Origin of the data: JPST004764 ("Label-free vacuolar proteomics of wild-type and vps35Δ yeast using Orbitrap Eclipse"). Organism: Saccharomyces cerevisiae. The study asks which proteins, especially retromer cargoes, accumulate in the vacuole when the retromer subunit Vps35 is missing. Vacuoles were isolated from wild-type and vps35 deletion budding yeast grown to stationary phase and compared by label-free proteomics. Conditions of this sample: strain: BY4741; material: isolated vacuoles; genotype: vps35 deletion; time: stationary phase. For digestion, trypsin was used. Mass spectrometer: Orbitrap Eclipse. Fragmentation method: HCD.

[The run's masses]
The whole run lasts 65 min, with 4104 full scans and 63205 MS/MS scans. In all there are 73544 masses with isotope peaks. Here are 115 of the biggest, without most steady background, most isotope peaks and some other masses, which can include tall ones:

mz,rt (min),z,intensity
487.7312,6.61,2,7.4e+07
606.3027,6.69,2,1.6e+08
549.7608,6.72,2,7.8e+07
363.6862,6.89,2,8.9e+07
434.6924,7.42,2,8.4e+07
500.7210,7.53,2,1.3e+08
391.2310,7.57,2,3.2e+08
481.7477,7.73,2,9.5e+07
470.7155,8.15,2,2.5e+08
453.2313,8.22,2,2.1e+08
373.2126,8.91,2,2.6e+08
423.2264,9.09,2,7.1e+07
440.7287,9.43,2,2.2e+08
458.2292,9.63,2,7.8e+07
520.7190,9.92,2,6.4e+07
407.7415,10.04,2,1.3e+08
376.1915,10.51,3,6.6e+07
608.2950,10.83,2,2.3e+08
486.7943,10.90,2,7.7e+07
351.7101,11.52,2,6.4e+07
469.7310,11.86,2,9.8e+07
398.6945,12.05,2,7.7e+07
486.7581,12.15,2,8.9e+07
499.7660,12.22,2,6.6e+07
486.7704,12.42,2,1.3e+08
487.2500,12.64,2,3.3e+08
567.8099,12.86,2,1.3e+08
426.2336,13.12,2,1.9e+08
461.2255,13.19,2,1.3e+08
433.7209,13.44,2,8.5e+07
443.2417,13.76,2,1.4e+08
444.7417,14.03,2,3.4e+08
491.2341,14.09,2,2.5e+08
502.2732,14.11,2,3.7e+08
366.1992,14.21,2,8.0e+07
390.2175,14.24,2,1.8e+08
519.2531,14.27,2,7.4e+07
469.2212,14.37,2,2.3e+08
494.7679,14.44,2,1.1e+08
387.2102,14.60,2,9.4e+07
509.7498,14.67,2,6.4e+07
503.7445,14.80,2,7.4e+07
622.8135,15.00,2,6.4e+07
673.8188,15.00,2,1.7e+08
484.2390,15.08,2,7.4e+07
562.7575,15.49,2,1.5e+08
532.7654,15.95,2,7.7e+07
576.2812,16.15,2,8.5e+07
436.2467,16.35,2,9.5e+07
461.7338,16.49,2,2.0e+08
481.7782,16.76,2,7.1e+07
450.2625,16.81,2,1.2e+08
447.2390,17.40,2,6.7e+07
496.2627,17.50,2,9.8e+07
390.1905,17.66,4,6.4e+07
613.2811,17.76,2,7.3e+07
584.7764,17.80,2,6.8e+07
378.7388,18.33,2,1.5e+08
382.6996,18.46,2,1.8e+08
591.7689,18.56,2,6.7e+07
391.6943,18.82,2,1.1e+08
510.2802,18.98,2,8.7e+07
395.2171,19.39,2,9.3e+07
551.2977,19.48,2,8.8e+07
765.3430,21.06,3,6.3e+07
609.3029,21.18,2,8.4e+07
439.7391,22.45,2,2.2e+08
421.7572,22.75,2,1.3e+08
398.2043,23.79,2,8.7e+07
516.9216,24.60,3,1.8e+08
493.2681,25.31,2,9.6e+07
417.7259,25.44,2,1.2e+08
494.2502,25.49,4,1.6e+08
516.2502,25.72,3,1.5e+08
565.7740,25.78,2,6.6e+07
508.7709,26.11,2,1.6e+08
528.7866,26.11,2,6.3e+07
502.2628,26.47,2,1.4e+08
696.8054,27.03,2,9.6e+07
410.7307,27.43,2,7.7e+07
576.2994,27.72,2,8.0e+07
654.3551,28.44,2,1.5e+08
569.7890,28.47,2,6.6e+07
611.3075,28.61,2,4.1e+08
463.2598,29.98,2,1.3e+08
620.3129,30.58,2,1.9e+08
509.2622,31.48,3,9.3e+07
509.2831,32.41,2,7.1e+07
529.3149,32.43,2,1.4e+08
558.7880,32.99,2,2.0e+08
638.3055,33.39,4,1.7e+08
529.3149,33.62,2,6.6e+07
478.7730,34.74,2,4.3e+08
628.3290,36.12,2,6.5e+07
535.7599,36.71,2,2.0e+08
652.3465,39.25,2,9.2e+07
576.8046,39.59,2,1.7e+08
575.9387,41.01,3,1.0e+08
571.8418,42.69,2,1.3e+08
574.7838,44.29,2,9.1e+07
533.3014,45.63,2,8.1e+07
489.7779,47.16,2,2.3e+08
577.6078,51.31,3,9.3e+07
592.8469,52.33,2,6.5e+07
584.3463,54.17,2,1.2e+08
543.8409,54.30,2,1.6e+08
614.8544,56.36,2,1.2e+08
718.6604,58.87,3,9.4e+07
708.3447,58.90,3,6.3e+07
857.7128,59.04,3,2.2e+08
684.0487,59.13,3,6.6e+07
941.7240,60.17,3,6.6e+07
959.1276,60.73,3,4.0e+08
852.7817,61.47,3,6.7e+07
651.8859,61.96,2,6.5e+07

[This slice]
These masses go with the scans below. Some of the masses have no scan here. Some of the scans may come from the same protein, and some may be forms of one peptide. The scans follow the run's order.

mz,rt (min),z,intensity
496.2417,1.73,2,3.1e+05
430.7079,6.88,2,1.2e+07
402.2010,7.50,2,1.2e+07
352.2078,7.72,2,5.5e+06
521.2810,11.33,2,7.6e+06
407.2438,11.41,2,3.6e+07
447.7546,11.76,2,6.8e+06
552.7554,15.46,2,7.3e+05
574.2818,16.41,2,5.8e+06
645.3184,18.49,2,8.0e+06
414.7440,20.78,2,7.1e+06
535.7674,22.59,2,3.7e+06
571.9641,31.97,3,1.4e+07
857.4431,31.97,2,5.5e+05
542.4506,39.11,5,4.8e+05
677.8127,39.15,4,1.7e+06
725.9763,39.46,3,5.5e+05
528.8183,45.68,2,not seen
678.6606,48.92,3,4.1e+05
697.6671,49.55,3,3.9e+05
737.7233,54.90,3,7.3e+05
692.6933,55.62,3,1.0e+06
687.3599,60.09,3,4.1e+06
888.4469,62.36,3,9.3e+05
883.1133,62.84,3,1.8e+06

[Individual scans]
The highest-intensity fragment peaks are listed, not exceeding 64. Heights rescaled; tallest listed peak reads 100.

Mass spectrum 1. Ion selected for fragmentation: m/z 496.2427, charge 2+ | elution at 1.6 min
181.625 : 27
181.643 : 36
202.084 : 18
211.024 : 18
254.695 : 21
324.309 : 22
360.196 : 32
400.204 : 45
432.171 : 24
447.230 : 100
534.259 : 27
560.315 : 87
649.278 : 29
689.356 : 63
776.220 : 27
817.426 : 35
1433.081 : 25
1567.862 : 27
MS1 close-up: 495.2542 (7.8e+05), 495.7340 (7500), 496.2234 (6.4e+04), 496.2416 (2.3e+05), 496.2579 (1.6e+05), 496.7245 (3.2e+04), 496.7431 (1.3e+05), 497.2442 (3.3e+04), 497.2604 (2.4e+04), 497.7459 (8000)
Matched peaks:
202.084  int. SGG
360.196  y4
400.204  y8-H2O²⁺
432.171  b4
447.230  y5
560.315  y6
689.356  y7
Best candidate: SSQELSGGAR
Certainty: 99%
Other candidates: none close

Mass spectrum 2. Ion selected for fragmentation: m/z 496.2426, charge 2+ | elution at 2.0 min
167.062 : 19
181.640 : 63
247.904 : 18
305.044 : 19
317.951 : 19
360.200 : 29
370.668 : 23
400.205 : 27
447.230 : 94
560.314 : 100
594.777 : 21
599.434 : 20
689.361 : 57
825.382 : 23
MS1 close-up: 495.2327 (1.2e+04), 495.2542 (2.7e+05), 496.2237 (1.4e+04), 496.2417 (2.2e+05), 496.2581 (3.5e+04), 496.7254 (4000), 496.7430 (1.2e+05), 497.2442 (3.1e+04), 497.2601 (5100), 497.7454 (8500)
Same precursor as scan 1 and at about the same time. Recurring here: that scan's y4, y5, y6 and y7.
Matched peaks:
360.200  y4
400.205  y8-H2O²⁺
447.230  y5
560.314  y6
689.361  y7
Best candidate: SSQELSGGAR
Certainty: 90%
Other candidates: none close

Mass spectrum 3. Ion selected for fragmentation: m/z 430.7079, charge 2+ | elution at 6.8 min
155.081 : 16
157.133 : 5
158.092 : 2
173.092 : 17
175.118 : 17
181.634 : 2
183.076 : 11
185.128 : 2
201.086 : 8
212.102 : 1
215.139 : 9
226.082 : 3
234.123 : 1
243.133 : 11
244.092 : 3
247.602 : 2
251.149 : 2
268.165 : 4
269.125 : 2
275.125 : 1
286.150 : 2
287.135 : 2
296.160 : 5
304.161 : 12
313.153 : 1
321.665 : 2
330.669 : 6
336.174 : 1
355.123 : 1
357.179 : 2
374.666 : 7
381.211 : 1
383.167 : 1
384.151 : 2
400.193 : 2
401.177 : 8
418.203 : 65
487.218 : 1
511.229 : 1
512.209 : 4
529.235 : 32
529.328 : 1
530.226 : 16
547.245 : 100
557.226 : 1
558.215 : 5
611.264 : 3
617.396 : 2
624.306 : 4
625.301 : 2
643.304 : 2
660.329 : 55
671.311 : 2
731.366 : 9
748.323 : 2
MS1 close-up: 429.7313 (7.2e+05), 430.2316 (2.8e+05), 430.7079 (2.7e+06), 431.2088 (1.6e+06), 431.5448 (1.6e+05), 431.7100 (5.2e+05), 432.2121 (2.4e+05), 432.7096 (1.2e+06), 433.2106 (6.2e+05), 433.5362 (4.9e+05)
Matched peaks:
157.133  int. AL-CO
158.092  y1-NH3
173.092  a2
175.118  y1
183.076  b2-H2O
185.128  int. AL
201.086  b2
215.139  int. LE-CO
226.082  int. EN-H2O
243.133  int. LE
244.092  int. EN
286.150  y2-H2O
287.135  y2-NH3
296.160  b3-H2O
304.161  y2
321.665  y5-H2O²⁺
330.669  y5²⁺
357.179  y6-H2O²⁺
400.193  y3-H2O
401.177  y3-NH3
418.203  y3
529.235  y4-H2O
547.245  y4
643.304  y5-NH3
660.329  y5
731.366  y6
Best candidate: EALENER
Certainty: 99%
Other candidates: none close

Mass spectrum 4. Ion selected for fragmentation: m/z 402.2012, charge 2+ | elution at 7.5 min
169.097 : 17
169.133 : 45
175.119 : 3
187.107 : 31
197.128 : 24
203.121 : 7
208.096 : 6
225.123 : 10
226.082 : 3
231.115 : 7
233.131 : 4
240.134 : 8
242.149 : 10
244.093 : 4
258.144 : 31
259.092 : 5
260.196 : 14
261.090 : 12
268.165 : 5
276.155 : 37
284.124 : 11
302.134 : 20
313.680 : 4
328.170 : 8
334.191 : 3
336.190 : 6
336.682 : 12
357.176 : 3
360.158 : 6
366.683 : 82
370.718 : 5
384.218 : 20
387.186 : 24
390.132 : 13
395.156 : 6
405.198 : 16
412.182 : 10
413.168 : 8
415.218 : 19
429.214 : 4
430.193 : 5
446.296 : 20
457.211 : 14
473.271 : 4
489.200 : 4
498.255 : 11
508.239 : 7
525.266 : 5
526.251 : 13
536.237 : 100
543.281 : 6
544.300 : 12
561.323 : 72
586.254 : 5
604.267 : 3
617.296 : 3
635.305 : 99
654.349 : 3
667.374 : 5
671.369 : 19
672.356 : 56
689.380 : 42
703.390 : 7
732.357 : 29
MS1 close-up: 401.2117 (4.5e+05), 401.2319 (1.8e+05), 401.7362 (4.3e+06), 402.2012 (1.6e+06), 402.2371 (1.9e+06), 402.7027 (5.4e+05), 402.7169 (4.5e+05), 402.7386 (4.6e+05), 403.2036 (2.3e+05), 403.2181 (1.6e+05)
Matched peaks:
169.097  b2
258.144  y2-H2O
268.165  b3
276.155  y2
328.170  int. PVM
360.158  int. VME
366.683  y6²⁺
387.186  y3-H2O
390.132  int. MEE
405.198  y3
457.211  int. PVME
489.200  int. VMEE
536.237  y4
586.254  int. PVMEE
617.296  y5-H2O
635.305  y5
732.357  y6
Best candidate: APVMEEK
Certainty: 98%
Other candidates: none close

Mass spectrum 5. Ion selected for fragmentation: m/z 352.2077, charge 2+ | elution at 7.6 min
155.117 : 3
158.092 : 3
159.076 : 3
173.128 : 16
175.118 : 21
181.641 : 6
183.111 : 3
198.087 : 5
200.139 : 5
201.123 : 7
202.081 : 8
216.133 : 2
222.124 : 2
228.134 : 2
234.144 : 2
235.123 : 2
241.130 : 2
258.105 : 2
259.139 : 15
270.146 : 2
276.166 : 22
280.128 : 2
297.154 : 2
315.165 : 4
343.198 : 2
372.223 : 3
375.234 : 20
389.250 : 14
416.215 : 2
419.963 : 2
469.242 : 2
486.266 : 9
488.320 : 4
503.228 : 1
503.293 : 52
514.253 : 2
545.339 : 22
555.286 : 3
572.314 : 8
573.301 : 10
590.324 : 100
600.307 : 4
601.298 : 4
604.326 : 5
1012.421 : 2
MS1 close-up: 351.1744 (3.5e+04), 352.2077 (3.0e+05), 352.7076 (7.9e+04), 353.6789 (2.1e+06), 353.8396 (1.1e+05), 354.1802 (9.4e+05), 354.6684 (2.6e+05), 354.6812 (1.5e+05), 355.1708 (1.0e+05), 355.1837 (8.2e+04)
Matched peaks:
158.092  y1-NH3
159.076  b2
175.118  y1
198.087  b3-H2O
259.139  y2-NH3
276.166  y2
375.234  y3
488.320  y4
545.339  y5
Best candidate: GTGIVTR
Certainty: 99%
Other candidates: none close

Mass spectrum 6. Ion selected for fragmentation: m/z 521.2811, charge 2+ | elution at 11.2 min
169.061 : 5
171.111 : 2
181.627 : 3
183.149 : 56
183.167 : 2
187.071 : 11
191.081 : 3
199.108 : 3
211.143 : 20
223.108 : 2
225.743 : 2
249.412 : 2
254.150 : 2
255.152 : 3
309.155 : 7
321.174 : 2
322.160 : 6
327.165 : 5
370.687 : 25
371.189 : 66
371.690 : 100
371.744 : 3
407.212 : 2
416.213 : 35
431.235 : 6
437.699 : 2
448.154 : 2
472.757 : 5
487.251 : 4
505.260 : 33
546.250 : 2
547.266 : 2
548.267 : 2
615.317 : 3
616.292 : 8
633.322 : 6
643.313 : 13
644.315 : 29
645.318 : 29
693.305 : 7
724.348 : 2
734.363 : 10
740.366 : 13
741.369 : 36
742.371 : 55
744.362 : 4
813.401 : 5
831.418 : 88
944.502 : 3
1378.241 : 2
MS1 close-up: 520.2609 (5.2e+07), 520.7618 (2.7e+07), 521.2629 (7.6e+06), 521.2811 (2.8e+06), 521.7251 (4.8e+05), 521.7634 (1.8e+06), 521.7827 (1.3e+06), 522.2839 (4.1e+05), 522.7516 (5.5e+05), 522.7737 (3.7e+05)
Matched peaks:
183.149  a2
211.143  b2
309.155  int. PTQ-H2O
321.174  y3
327.165  int. PTQ
407.212  y8-H2O²⁺
416.213  y8²⁺
472.757  y9²⁺
487.251  y5-H2O
505.260  y5
616.292  y6-NH3
633.322  y6
734.363  y7
813.401  y8-H2O
831.418  y8
944.502  y9
Best candidate: PLPTQPSSSK
Certainty: 99%
Other candidates: none close

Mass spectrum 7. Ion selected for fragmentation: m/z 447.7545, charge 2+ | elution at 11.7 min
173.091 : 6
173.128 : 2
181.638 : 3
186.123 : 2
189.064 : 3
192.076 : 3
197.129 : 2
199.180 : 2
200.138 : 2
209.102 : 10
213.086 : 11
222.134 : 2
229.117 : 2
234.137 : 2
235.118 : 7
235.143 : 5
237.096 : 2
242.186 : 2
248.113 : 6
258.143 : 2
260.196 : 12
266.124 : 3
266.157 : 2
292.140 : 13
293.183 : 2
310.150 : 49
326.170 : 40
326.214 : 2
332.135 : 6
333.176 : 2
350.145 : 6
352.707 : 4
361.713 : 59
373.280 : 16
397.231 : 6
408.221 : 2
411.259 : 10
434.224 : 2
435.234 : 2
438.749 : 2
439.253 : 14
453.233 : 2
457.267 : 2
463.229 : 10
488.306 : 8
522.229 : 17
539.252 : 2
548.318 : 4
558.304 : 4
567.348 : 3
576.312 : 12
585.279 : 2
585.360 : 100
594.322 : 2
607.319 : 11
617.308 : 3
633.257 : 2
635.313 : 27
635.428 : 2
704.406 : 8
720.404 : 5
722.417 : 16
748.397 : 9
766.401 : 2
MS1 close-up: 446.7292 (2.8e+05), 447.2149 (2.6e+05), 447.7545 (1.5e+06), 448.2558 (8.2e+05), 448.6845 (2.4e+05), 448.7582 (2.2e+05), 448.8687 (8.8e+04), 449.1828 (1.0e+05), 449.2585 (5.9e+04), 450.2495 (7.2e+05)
Matched peaks:
173.091  b2
209.102  int. AH
213.086  int. PD
229.117  int. DL
235.118  int. HP
242.186  y2-H2O
260.196  y2
292.140  b3-H2O
293.183  y5²⁺
310.150  b3
326.170  int. PDL
350.145  int. HPD
352.707  y6-H2O²⁺
361.713  y6²⁺
373.280  y3
397.231  y7²⁺
438.749  precursor-H2O²⁺
439.253  int. PDLL
463.229  int. HPDL
488.306  y4
522.229  b5
567.348  y5-H2O
585.360  y5
607.319  a6
617.308  b6-H2O
635.313  b6
704.406  y6-H2O
720.404  a7
722.417  y6
748.397  b7
Best candidate: TAHPDLLK
Certainty: 99%
Other candidates: none close

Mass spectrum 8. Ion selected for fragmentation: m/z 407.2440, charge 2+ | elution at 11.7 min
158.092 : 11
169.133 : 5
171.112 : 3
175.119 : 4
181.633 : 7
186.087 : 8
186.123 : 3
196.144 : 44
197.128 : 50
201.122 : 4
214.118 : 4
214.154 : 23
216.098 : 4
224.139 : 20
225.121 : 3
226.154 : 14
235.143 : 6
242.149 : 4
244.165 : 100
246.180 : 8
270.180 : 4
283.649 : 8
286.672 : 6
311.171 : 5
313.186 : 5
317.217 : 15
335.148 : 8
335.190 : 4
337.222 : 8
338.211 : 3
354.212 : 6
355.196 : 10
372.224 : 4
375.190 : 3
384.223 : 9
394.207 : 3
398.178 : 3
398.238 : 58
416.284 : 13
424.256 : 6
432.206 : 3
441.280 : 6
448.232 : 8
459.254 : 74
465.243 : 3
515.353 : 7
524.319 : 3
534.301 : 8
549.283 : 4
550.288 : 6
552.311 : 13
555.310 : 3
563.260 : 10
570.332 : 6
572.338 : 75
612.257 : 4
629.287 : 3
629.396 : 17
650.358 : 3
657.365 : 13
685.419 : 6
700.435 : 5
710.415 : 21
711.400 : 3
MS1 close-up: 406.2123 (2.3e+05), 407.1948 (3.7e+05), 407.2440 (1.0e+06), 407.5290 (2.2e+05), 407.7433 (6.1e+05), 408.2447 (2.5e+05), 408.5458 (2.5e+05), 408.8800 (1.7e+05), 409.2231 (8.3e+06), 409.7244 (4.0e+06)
Matched peaks:
201.122  int. IS
214.154  a2
216.098  int. SQ
224.139  b2-H2O
225.121  b2-NH3
226.154  y2-H2O
242.149  b2
244.165  y2
286.672  y5²⁺
337.222  b3-H2O
354.212  y3-H2O
355.196  y3-NH3
372.224  y3
398.238  precursor-H2O²⁺
424.256  b4-H2O
459.254  y4
552.311  b5-H2O
555.310  y5-NH3
572.338  y5
685.419  y6
Best candidate: QIISQPK
Certainty: 99%
Other candidates: none close

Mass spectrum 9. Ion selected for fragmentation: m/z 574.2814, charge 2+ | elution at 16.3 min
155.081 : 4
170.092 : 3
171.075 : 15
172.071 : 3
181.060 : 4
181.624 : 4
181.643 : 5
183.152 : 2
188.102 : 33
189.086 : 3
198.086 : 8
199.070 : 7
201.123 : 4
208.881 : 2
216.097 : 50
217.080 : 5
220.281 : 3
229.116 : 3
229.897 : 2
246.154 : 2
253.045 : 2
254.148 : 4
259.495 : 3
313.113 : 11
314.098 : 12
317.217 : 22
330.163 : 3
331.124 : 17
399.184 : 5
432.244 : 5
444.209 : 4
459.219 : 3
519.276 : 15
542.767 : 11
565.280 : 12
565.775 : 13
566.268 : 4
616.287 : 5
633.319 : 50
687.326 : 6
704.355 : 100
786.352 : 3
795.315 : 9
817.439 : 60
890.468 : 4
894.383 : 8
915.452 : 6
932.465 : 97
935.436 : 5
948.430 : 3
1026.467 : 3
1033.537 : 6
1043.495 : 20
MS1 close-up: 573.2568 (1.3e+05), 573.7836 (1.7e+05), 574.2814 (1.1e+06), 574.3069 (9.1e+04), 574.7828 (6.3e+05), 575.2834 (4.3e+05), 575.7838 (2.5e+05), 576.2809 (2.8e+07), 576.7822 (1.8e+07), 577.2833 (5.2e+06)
Matched peaks:
188.102  a2
189.086  int. TD-CO
198.086  b2-H2O
199.070  b2-NH3
201.123  int. DL-CO
216.097  b2
217.080  int. TD
229.116  int. DL
313.113  b3-H2O
314.098  b3-NH3
317.217  y3
330.163  int. TDL
331.124  b3
432.244  y4
444.209  b4
519.276  y5
565.280  precursor-H2O²⁺
616.287  y6-NH3
633.319  y6
687.326  y7-NH3
704.355  y7
817.439  y8
932.465  y9
Best candidate: NTDLANSDGLK
Certainty: 99%
Other candidates: none close

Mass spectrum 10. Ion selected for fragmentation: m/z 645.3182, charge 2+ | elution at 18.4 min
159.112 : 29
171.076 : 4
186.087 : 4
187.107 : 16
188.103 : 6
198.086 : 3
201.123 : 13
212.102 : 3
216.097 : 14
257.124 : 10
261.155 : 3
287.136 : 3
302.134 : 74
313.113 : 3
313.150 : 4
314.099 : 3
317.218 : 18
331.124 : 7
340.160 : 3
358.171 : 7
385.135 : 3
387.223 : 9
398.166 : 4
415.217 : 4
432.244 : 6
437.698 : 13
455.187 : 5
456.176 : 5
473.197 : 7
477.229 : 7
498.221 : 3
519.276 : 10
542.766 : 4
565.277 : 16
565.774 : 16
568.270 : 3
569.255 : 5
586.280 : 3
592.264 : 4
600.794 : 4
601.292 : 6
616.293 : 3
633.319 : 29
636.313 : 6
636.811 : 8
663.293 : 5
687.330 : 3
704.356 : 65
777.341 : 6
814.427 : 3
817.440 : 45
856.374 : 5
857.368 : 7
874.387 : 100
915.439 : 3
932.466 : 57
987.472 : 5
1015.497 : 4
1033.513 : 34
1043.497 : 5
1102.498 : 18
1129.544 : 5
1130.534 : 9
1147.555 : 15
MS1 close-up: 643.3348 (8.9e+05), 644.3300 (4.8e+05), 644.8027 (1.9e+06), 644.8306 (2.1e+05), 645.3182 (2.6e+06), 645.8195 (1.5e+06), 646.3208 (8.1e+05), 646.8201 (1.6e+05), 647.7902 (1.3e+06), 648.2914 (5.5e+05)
Against scan 9, this peptide measures about 142.07 Da heavier. Recurring here: scan 9's y3, y4, y5, y6, y7, y8 and y9. Moved by the same mass: that scan's b2 to 358.171 (b4 here), b3 to 473.197 (b5 here), b4 to 586.280 (b6 here).
Matched peaks:
186.087  int. AN
188.103  int. NT-CO
198.086  int. NT-H2O
216.097  int. NT
257.124  b3
287.136  int. ANT
313.113  int. NTD-H2O
317.218  y3
331.124  int. NTD
340.160  b4-H2O
358.171  b4
415.217  y4-NH3
432.244  y4
455.187  b5-H2O
456.176  b5-NH3
473.197  b5
519.276  y5
565.277  y11-H2O²⁺
565.774  y11-NH3²⁺
568.270  b6-H2O
569.255  b6-NH3
586.280  b6
600.794  y12-H2O²⁺
601.292  y12-NH3²⁺
616.293  y6-NH3
633.319  y6
636.313  precursor-H2O²⁺
636.811  precursor-NH3²⁺
687.330  y7-NH3
704.356  y7
817.440  y8
915.439  y9-NH3
932.466  y9
1015.497  y10-H2O
1033.513  y10
1129.544  y11-H2O
1130.534  y11-NH3
1147.555  y11
Best candidate: AANTDLANSDGLK
Certainty: 99%
Other candidates: none close

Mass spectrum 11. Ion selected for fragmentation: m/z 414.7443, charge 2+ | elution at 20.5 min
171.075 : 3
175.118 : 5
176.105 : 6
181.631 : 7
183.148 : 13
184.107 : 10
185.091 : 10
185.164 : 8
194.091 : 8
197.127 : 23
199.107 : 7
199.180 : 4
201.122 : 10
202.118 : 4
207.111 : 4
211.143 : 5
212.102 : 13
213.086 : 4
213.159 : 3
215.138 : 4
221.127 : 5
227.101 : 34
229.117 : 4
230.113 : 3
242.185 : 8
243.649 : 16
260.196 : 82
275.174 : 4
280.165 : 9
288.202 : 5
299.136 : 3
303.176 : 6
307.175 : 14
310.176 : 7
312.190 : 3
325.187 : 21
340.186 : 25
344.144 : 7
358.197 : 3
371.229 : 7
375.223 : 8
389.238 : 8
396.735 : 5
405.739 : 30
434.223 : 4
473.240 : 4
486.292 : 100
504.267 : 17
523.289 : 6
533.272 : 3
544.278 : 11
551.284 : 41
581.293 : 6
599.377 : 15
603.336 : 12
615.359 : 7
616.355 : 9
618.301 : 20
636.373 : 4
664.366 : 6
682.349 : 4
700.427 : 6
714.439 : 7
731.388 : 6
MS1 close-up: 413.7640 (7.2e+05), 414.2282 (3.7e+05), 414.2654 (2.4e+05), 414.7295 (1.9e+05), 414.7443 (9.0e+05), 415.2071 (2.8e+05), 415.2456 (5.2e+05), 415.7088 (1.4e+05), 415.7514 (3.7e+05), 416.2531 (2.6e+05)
Matched peaks:
183.148  int. LP-CO
197.127  int. TL-H2O
199.107  int. PE-CO
202.118  a2
211.143  int. LP
212.102  b2-H2O
213.086  b2-NH3
215.138  int. TL
227.101  int. PE
230.113  b2
242.185  y2-H2O
243.649  y4²⁺
260.196  y2
312.190  int. TLP
325.187  b3-H2O
340.186  int. LPE
371.229  y3-H2O
389.238  y3
405.739  precursor-H2O²⁺
486.292  y4
551.284  b5-H2O
599.377  y5
664.366  b6-H2O
700.427  y6
Best candidate: QTLPEIK
Certainty: 99%
Other candidates: none close

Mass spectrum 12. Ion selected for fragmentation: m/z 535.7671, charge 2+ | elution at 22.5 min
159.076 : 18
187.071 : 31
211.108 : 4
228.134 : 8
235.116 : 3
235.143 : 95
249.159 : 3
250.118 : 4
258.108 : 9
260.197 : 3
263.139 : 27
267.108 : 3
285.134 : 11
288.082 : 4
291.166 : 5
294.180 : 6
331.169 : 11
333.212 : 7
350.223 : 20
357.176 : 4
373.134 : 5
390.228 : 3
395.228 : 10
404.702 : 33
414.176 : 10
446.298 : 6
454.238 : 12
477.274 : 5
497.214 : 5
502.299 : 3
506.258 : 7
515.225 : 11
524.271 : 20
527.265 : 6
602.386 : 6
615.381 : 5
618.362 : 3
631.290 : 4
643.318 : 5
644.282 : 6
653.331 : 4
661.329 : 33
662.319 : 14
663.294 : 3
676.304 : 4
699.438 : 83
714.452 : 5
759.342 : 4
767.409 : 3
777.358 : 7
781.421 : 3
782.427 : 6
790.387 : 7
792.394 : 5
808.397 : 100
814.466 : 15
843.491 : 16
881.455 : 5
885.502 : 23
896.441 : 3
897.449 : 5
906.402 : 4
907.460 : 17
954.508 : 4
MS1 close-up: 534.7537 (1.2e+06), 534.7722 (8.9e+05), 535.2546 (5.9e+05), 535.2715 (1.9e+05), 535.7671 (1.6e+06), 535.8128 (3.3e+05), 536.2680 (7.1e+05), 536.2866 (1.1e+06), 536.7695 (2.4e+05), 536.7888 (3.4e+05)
Matched peaks:
235.143  a2
263.139  b2
267.108  int. HE
285.134  int. FH
294.180  y2
331.169  y5²⁺
395.228  y3
404.702  y6²⁺
414.176  int. FHE
454.238  y7²⁺
506.258  y4-H2O
515.225  int. FHET
524.271  y4
643.318  y5-H2O
661.329  y5
676.304  b5
759.342  b6-H2O
777.358  b6
790.387  y6-H2O
808.397  y6
907.460  y7
Best candidate: YVFHETFK
Certainty: 99%
Other candidates: none close

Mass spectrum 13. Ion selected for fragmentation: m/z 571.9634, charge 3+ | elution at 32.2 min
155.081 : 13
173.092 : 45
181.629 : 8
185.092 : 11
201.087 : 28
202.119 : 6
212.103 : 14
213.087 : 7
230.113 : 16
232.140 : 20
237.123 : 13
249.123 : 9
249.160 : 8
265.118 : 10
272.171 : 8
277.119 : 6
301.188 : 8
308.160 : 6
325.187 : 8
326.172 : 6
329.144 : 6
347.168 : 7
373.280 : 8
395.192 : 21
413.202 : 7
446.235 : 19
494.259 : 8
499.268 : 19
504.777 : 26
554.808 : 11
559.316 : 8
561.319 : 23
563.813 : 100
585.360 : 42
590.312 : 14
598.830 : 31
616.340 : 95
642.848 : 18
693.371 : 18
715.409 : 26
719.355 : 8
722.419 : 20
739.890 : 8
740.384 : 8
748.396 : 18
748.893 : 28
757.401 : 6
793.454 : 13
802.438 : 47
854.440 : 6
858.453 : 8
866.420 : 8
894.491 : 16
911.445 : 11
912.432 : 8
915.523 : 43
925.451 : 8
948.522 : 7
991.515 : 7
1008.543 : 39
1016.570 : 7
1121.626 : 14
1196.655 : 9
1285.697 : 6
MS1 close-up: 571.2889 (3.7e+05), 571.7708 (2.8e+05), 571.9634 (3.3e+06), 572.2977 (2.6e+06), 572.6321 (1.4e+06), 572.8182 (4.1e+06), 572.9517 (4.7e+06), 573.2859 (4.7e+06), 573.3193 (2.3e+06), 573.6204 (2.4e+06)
Against scan 7, the neutral mass is about 819.37 Da heavier. The peaks in common include that scan's y3, y5 and y6.
Matched peaks:
173.092  a2
201.087  b2
326.172  int. PDL
329.144  b3
373.280  y3
504.777  y9²⁺
561.319  y10²⁺
585.360  y5
642.848  y11²⁺
693.371  y12²⁺
722.419  y6
748.396  y13-H2O²⁺
748.893  y13-NH3²⁺
757.401  y13²⁺
793.454  y7
991.515  y9-NH3
1008.543  y9
1121.626  y10
Best candidate: AEQTYINTAHPDLLK
Certainty: 99%
Other candidates: none close

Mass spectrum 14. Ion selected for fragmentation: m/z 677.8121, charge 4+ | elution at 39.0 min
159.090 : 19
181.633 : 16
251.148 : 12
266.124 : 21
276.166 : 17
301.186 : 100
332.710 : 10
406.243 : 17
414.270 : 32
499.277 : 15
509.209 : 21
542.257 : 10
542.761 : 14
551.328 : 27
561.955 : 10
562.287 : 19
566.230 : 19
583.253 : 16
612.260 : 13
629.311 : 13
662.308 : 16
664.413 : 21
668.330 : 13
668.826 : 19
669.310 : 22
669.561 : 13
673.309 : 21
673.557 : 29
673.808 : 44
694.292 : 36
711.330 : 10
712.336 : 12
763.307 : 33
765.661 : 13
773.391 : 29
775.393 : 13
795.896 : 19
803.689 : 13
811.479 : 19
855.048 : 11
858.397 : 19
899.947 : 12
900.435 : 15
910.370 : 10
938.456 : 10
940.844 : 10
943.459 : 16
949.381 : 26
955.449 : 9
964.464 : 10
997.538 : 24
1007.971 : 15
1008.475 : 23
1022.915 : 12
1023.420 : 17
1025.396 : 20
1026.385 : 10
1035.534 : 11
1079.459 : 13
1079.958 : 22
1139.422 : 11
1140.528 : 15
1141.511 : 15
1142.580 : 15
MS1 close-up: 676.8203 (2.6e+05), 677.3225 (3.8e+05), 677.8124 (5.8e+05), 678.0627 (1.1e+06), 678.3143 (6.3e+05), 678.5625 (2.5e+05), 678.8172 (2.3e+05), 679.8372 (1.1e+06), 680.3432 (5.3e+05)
Matched peaks:
159.090  immonium W
251.148  int. LH
266.124  b2
276.166  y5²⁺
301.186  y3
332.710  y6²⁺
406.243  y7²⁺
414.270  y4
499.277  y9²⁺
509.209  b4
551.328  y5
561.955  y14³⁺
562.287  y14³⁺ 13C
566.230  b5
664.413  y6
673.309  precursor-H2O⁴⁺
673.557  precursor-NH3⁴⁺
673.808  precursor-NH3⁴⁺ 13C
694.292  b6
763.307  b13²⁺
765.661  b19³⁺
811.479  y7
899.947  y15²⁺
910.370  b8
949.381  b16²⁺
955.449  y16-H2O²⁺
964.464  y16²⁺
997.538  y9
1007.971  y17²⁺
1008.475  y17²⁺ 13C
1022.915  b17²⁺
1023.420  b17²⁺ 13C
1025.396  b9
1079.459  b18²⁺
1079.958  b18²⁺ 13C
1139.422  b10
Best candidate: HQNEGQSEDNKEEWGEFLHLPGK
Certainty: 99%
Other candidates: none close

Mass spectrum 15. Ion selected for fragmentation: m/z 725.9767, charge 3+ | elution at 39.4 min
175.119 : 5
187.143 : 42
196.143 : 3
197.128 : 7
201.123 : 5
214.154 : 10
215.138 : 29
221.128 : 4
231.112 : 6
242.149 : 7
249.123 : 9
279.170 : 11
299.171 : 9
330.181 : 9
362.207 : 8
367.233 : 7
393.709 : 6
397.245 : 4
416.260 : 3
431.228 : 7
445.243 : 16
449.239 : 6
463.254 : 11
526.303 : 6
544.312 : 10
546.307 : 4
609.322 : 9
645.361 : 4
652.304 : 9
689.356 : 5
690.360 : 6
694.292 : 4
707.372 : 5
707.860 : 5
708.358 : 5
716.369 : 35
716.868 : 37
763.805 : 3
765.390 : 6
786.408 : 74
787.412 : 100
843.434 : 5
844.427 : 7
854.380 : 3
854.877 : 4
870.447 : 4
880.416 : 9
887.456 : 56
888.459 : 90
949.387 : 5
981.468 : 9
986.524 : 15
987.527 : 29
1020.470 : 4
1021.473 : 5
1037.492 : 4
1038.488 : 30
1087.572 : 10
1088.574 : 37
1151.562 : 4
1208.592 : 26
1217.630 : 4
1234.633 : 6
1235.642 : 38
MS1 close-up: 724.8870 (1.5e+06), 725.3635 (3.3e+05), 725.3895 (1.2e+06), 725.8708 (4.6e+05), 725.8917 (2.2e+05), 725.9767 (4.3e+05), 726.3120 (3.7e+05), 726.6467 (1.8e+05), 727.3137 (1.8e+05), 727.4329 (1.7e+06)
Matched peaks: no ion series assigned
Best candidate: unidentified

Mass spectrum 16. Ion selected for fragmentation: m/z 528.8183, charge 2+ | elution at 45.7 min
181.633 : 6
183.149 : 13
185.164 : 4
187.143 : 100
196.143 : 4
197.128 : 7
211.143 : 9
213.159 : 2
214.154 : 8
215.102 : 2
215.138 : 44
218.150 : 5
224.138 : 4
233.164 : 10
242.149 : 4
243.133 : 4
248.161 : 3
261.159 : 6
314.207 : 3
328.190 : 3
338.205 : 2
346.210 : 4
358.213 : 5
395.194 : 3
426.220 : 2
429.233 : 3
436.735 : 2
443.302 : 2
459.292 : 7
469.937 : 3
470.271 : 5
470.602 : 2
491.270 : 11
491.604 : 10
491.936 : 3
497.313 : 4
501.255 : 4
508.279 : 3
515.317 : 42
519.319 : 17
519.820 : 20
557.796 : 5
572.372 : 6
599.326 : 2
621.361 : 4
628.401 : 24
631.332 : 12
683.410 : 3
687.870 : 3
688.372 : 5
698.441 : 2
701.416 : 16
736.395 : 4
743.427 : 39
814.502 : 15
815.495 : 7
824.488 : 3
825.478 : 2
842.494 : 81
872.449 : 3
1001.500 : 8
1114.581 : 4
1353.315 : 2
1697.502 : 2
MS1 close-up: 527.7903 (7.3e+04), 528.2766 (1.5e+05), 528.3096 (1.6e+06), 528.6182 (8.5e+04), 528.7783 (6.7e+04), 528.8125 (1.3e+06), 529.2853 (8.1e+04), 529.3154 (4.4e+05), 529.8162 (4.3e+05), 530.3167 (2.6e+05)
Matched peaks:
183.149  int. LP-CO
185.164  int. LV-CO
187.143  a2
197.128  b2-H2O
211.143  int. LP
213.159  int. LV
215.102  int. VD
215.138  b2
248.161  y2
314.207  b3
429.233  b4
515.317  y5
621.361  b6-H2O
628.401  y6
743.427  y7
824.488  y8-H2O
842.494  y8
Best candidate: TLVDLPGLTK
Certainty: 90%
Other candidates: TLVDLPGITK (confidence 5%)
The I/L forms fit the peaks equally well.

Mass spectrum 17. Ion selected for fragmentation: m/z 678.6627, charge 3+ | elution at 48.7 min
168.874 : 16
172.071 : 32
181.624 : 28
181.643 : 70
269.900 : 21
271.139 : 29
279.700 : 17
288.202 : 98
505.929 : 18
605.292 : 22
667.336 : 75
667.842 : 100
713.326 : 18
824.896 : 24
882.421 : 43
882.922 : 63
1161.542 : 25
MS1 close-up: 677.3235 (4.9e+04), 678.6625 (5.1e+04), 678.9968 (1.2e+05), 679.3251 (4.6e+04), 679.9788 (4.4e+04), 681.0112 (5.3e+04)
Matched peaks:
172.071  b2
271.139  b3
288.202  y2
605.292  y5
667.336  y11²⁺
667.842  y11²⁺ 13C
882.421  y15²⁺
882.922  y15²⁺ 13C
Best candidate: NGVDSLDPFDQIKDSDIR
Certainty: 90%
Other candidates: none close

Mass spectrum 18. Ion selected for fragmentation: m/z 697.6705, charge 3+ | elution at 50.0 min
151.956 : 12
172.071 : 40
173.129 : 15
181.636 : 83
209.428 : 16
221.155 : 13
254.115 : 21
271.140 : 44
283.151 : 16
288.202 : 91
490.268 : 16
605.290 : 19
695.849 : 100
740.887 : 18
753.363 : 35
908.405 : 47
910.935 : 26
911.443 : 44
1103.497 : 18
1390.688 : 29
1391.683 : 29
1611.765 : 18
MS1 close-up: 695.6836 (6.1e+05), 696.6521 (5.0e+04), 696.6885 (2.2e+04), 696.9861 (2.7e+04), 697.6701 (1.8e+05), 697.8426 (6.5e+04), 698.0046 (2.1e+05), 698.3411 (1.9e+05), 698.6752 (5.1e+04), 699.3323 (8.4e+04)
Matched peaks:
172.071  b2
254.115  b3-NH3
271.140  b3
288.202  y2
490.268  y4
605.290  y5
695.849  y11²⁺
753.363  y12²⁺
910.935  y15²⁺
911.443  y15²⁺ 13C
1390.688  y11
1391.683  y11 13C
Best candidate: NGVDSLDPFDQIK[+57.0215]DSDIR
Certainty: 40%
Other candidates: none close

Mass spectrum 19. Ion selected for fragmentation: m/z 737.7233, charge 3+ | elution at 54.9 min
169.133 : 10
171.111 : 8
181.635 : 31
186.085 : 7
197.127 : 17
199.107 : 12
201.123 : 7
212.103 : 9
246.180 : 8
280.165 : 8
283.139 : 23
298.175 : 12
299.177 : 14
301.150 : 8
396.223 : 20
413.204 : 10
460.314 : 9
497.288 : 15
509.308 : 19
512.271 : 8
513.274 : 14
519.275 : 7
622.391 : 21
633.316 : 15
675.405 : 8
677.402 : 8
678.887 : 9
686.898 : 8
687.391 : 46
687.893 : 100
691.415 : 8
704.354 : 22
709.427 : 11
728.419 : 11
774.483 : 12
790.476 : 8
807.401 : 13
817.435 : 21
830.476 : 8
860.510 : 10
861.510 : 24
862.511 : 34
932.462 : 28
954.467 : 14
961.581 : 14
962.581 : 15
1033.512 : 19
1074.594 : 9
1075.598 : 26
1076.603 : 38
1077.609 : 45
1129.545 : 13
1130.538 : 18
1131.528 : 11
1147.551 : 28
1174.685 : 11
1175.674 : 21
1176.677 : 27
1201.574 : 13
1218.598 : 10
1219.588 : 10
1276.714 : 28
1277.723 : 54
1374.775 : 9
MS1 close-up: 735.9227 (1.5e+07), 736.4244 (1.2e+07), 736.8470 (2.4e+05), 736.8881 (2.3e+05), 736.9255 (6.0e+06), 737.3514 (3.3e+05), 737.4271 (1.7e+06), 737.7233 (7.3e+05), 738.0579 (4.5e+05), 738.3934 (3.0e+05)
Compared with scan 10, this peptide measures about 921.53 Da heavier. Shared peaks include scan 10's y5, y6, y7, y8, y9, y10 and y11.
Matched peaks:
212.103  b2
283.139  b3
301.150  int. SVN
396.223  b4
509.308  b5
519.275  y5
622.391  b6
633.316  y6
691.415  b7-H2O
704.354  y7
709.427  b7
790.476  b8-H2O
817.435  y8
932.462  y9
1033.512  y10
1129.545  y11-H2O
1130.538  y11-NH3
1147.551  y11
1201.574  y12-NH3
1218.598  y12
Best candidate: PNAIILSVNAANTDLANSDGLK
Certainty: 99%
Other candidates: none close

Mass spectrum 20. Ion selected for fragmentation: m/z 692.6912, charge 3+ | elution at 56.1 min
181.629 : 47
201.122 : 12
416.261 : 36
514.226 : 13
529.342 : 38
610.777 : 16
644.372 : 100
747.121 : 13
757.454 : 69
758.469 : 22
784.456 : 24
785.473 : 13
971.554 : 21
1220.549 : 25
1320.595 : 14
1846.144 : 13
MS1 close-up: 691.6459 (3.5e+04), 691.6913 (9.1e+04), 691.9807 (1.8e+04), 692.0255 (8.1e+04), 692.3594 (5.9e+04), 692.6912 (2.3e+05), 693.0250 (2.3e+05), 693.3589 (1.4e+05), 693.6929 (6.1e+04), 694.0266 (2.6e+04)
Matched peaks:
416.261  y4
529.342  y5
610.777  b11²⁺
644.372  y6
757.454  y7
971.554  y9
1220.549  b11
Best candidate: TKVDLM[+15.9949]DQGTDVIDILAGR
Certainty: 90%
Other candidates: none close

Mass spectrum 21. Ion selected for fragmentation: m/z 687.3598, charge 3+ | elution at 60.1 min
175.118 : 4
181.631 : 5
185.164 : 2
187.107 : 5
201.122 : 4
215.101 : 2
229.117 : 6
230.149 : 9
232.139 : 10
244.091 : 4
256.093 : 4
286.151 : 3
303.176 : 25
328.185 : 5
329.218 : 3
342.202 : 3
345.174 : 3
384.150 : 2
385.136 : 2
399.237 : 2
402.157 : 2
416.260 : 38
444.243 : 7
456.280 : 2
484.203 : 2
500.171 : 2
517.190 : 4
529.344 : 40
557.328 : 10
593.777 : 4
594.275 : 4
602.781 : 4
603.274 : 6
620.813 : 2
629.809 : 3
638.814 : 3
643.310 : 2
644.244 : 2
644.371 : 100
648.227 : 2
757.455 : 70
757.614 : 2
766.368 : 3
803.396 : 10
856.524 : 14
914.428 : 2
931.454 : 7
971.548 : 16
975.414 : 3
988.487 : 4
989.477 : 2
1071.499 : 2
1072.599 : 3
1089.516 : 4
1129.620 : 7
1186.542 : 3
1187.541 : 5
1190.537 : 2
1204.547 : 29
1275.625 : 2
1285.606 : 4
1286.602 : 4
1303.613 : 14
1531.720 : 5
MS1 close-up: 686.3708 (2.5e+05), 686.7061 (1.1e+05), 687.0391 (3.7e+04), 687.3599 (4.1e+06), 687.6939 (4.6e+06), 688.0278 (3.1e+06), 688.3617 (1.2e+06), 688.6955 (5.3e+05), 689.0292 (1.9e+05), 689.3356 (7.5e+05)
Compared with scan 20, this peptide measures about 15.99 Da lighter. Shared peaks include that scan's y4, y5, y6, y7 and y9. Moved by the same mass, divided by the ion's charge: that scan's b11 to 1204.547, b11²⁺ to 602.781.
Matched peaks:
175.118  y1
187.107  int. VD-CO
201.122  int. DL-CO
215.101  int. VD
229.117  int. DL
230.149  b2
232.139  y2
244.091  int. DQ
286.151  y3-NH3
303.176  y3
328.185  int. VDL
329.218  b3
342.202  int. IDI
399.237  y4-NH3
416.260  y4
444.243  b4
456.280  int. KVDL
529.344  y5
557.328  b5
593.777  b11-H2O²⁺
594.275  b11-H2O²⁺ 13C
602.781  b11²⁺
643.310  b12-H2O²⁺
644.371  y6
757.455  y7
766.368  b14²⁺
803.396  b7
856.524  y8
914.428  b8-NH3
931.454  b8
971.548  y9
1071.499  b10-H2O
1072.599  y10
1089.516  b10
1129.620  y11
1186.542  b11-H2O
1204.547  b11
1275.625  a12
1285.606  b12-H2O
1286.602  b12-NH3
1303.613  b12
1531.720  b14
Best candidate: TKVDLMDQGTDVIDILAGR
Certainty: 99%
Other candidates: none close

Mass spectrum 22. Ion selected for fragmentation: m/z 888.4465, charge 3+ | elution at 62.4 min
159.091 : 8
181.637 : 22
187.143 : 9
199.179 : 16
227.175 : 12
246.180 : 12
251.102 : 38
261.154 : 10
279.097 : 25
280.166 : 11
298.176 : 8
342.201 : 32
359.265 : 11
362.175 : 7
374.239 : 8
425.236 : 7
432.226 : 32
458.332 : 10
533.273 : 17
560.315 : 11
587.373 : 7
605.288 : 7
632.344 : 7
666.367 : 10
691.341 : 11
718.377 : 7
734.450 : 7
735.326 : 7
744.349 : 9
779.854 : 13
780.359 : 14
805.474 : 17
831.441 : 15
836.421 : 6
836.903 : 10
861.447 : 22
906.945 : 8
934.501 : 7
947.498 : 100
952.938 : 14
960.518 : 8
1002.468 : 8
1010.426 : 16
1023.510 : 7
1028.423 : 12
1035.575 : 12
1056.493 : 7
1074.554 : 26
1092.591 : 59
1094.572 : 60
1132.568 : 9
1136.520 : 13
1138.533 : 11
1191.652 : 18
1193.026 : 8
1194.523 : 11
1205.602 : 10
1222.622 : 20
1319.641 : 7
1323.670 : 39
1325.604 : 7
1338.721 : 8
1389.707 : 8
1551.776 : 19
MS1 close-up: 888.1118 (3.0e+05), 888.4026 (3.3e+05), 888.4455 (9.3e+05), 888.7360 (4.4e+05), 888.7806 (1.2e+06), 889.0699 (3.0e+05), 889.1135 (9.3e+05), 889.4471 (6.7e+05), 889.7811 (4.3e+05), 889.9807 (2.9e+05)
Matched peaks:
187.143  a2
246.180  y2
298.176  b3-CH4SO
342.201  int. EVL
359.265  y3
362.175  b3
458.332  y4
587.373  y5
734.450  y6
805.474  y7
960.518  y19-H2O²⁺
1010.426  b10-H2O
1028.423  b10
1035.575  y9
1092.591  y10
1191.652  y11
1194.523  b12-H2O
1325.604  b13
1338.721  y12
Best candidate: TIM[+15.9949]YNSSGSAPSLFVGTEAFEVLVK
Certainty: 99%
Other candidates: none close
Looks chimeric with: LLGSYVENFDPNQLNVGIWSGDVK (3+, m/z 888.78): b2 227.175, y6 691.341, y8 861.447, b9 1023.510, y10 1074.554, b10 1138.533

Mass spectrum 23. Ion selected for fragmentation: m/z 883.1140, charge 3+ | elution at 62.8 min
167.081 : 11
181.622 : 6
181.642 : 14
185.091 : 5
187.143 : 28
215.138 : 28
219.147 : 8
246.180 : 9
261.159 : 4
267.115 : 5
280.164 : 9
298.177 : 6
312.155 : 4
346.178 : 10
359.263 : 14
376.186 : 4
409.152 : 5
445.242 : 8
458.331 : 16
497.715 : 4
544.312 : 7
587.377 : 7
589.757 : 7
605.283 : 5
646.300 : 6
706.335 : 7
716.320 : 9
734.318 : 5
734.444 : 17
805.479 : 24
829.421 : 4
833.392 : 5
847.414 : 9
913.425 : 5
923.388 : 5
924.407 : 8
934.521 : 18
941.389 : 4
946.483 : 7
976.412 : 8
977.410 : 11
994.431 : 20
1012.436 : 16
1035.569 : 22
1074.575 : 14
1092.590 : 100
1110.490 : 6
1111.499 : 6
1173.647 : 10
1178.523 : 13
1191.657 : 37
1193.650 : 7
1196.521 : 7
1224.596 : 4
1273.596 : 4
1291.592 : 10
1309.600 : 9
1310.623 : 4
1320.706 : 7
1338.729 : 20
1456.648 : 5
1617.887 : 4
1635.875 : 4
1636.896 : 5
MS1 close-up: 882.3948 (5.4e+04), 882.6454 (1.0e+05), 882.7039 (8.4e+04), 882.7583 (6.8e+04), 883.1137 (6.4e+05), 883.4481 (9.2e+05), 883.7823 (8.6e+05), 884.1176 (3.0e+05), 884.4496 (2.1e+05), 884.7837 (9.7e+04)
Compared with scan 22, this peptide measures about 16.00 Da lighter. Shared peaks include scan 22's y4, y5, y6, y7, y9, y10, y11 and y12. Shifted by that mass: scan 22's b3 to 346.178, b10 to 1012.436, b13 to 1309.600.
Matched peaks:
167.081  int. PS-H2O
185.091  int. PS
187.143  a2
215.138  b2
246.180  y2
261.159  int. LF
280.164  int. PSL-H2O
298.177  int. PSL
346.178  b3
359.263  y3
376.186  int. FEV
409.152  int. MYN
445.242  int. PSLF
458.331  y4
544.312  int. PSLFV
587.377  y5
734.444  y6
805.479  y7
923.388  b9-H2O
934.521  y8
994.431  b10-H2O
1012.436  b10
1035.569  y9
1074.575  y10-H2O
1092.590  y10
1173.647  y11-H2O
1191.657  y11
1196.521  b12
1291.592  b13-H2O
1309.600  b13
1320.706  y12-H2O
1338.729  y12
1617.887  y15-H2O
Best candidate: TIMYNSSGSAPSLFVGTEAFEVLVK
Certainty: 99%
Other candidates: none close

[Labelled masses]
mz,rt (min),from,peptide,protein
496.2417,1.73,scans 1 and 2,SSQELSGGAR,VPS1
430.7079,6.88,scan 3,EALENER,VPS1 (or a close relative)
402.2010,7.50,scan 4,APVMEEK,VPS1
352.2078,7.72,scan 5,GTGIVTR,VPS1 (or a close relative)
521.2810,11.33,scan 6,PLPTQPSSSK,VPS1
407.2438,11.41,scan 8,QIISQPK,VPS1
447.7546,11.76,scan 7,TAHPDLLK,VPS1
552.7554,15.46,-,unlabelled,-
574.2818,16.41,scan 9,NTDLANSDGLK,VPS1
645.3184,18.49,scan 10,AANTDLANSDGLK,VPS1
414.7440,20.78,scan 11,QTLPEIK,VPS1
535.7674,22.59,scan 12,YVFHETFK,VPS1
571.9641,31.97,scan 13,AEQTYINTAHPDLLK,VPS1
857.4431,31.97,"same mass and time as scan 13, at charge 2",AEQTYINTAHPDLLK,VPS1
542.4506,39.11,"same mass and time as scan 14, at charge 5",HQNEGQSEDNKEEWGEFLHLPGK,VPS1
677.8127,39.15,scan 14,HQNEGQSEDNKEEWGEFLHLPGK,VPS1
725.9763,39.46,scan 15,unlabelled,-
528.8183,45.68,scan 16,TLVDLPGLTK,VPS1 (or a close relative)
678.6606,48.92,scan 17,NGVDSLDPFDQIKDSDIR,VPS1
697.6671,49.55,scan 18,NGVDSLDPFDQIK[+57.0215]DSDIR (only a guess),"VPS1, if the peptide is right"
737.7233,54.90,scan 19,PNAIILSVNAANTDLANSDGLK,VPS1
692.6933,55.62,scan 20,TKVDLM[+15.9949]DQGTDVIDILAGR,VPS1
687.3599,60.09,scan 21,TKVDLMDQGTDVIDILAGR,VPS1
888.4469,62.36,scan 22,TIM[+15.9949]YNSSGSAPSLFVGTEAFEVLVK,VPS1
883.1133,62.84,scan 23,TIMYNSSGSAPSLFVGTEAFEVLVK,VPS1

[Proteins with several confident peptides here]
- Scans 1, 2, 3, 4, 5, 6, 7, 8, 9, 10, 11, 12, 13, 14, 16, 17, 19, 20, 21, 22 and 23: 18 peptides of Vacuolar protein sorting-associated protein 1 (VPS1, P21576). These scans cover residues 58-64, 109-131, 175-184, 209-230, 247-265, 292-298, 333-339, 391-400, 403-453, 480-486, 522-536 and 562-578 of its 704 residues. 3 of the peptides could also come from a close relative. Scan 18 may belong here too.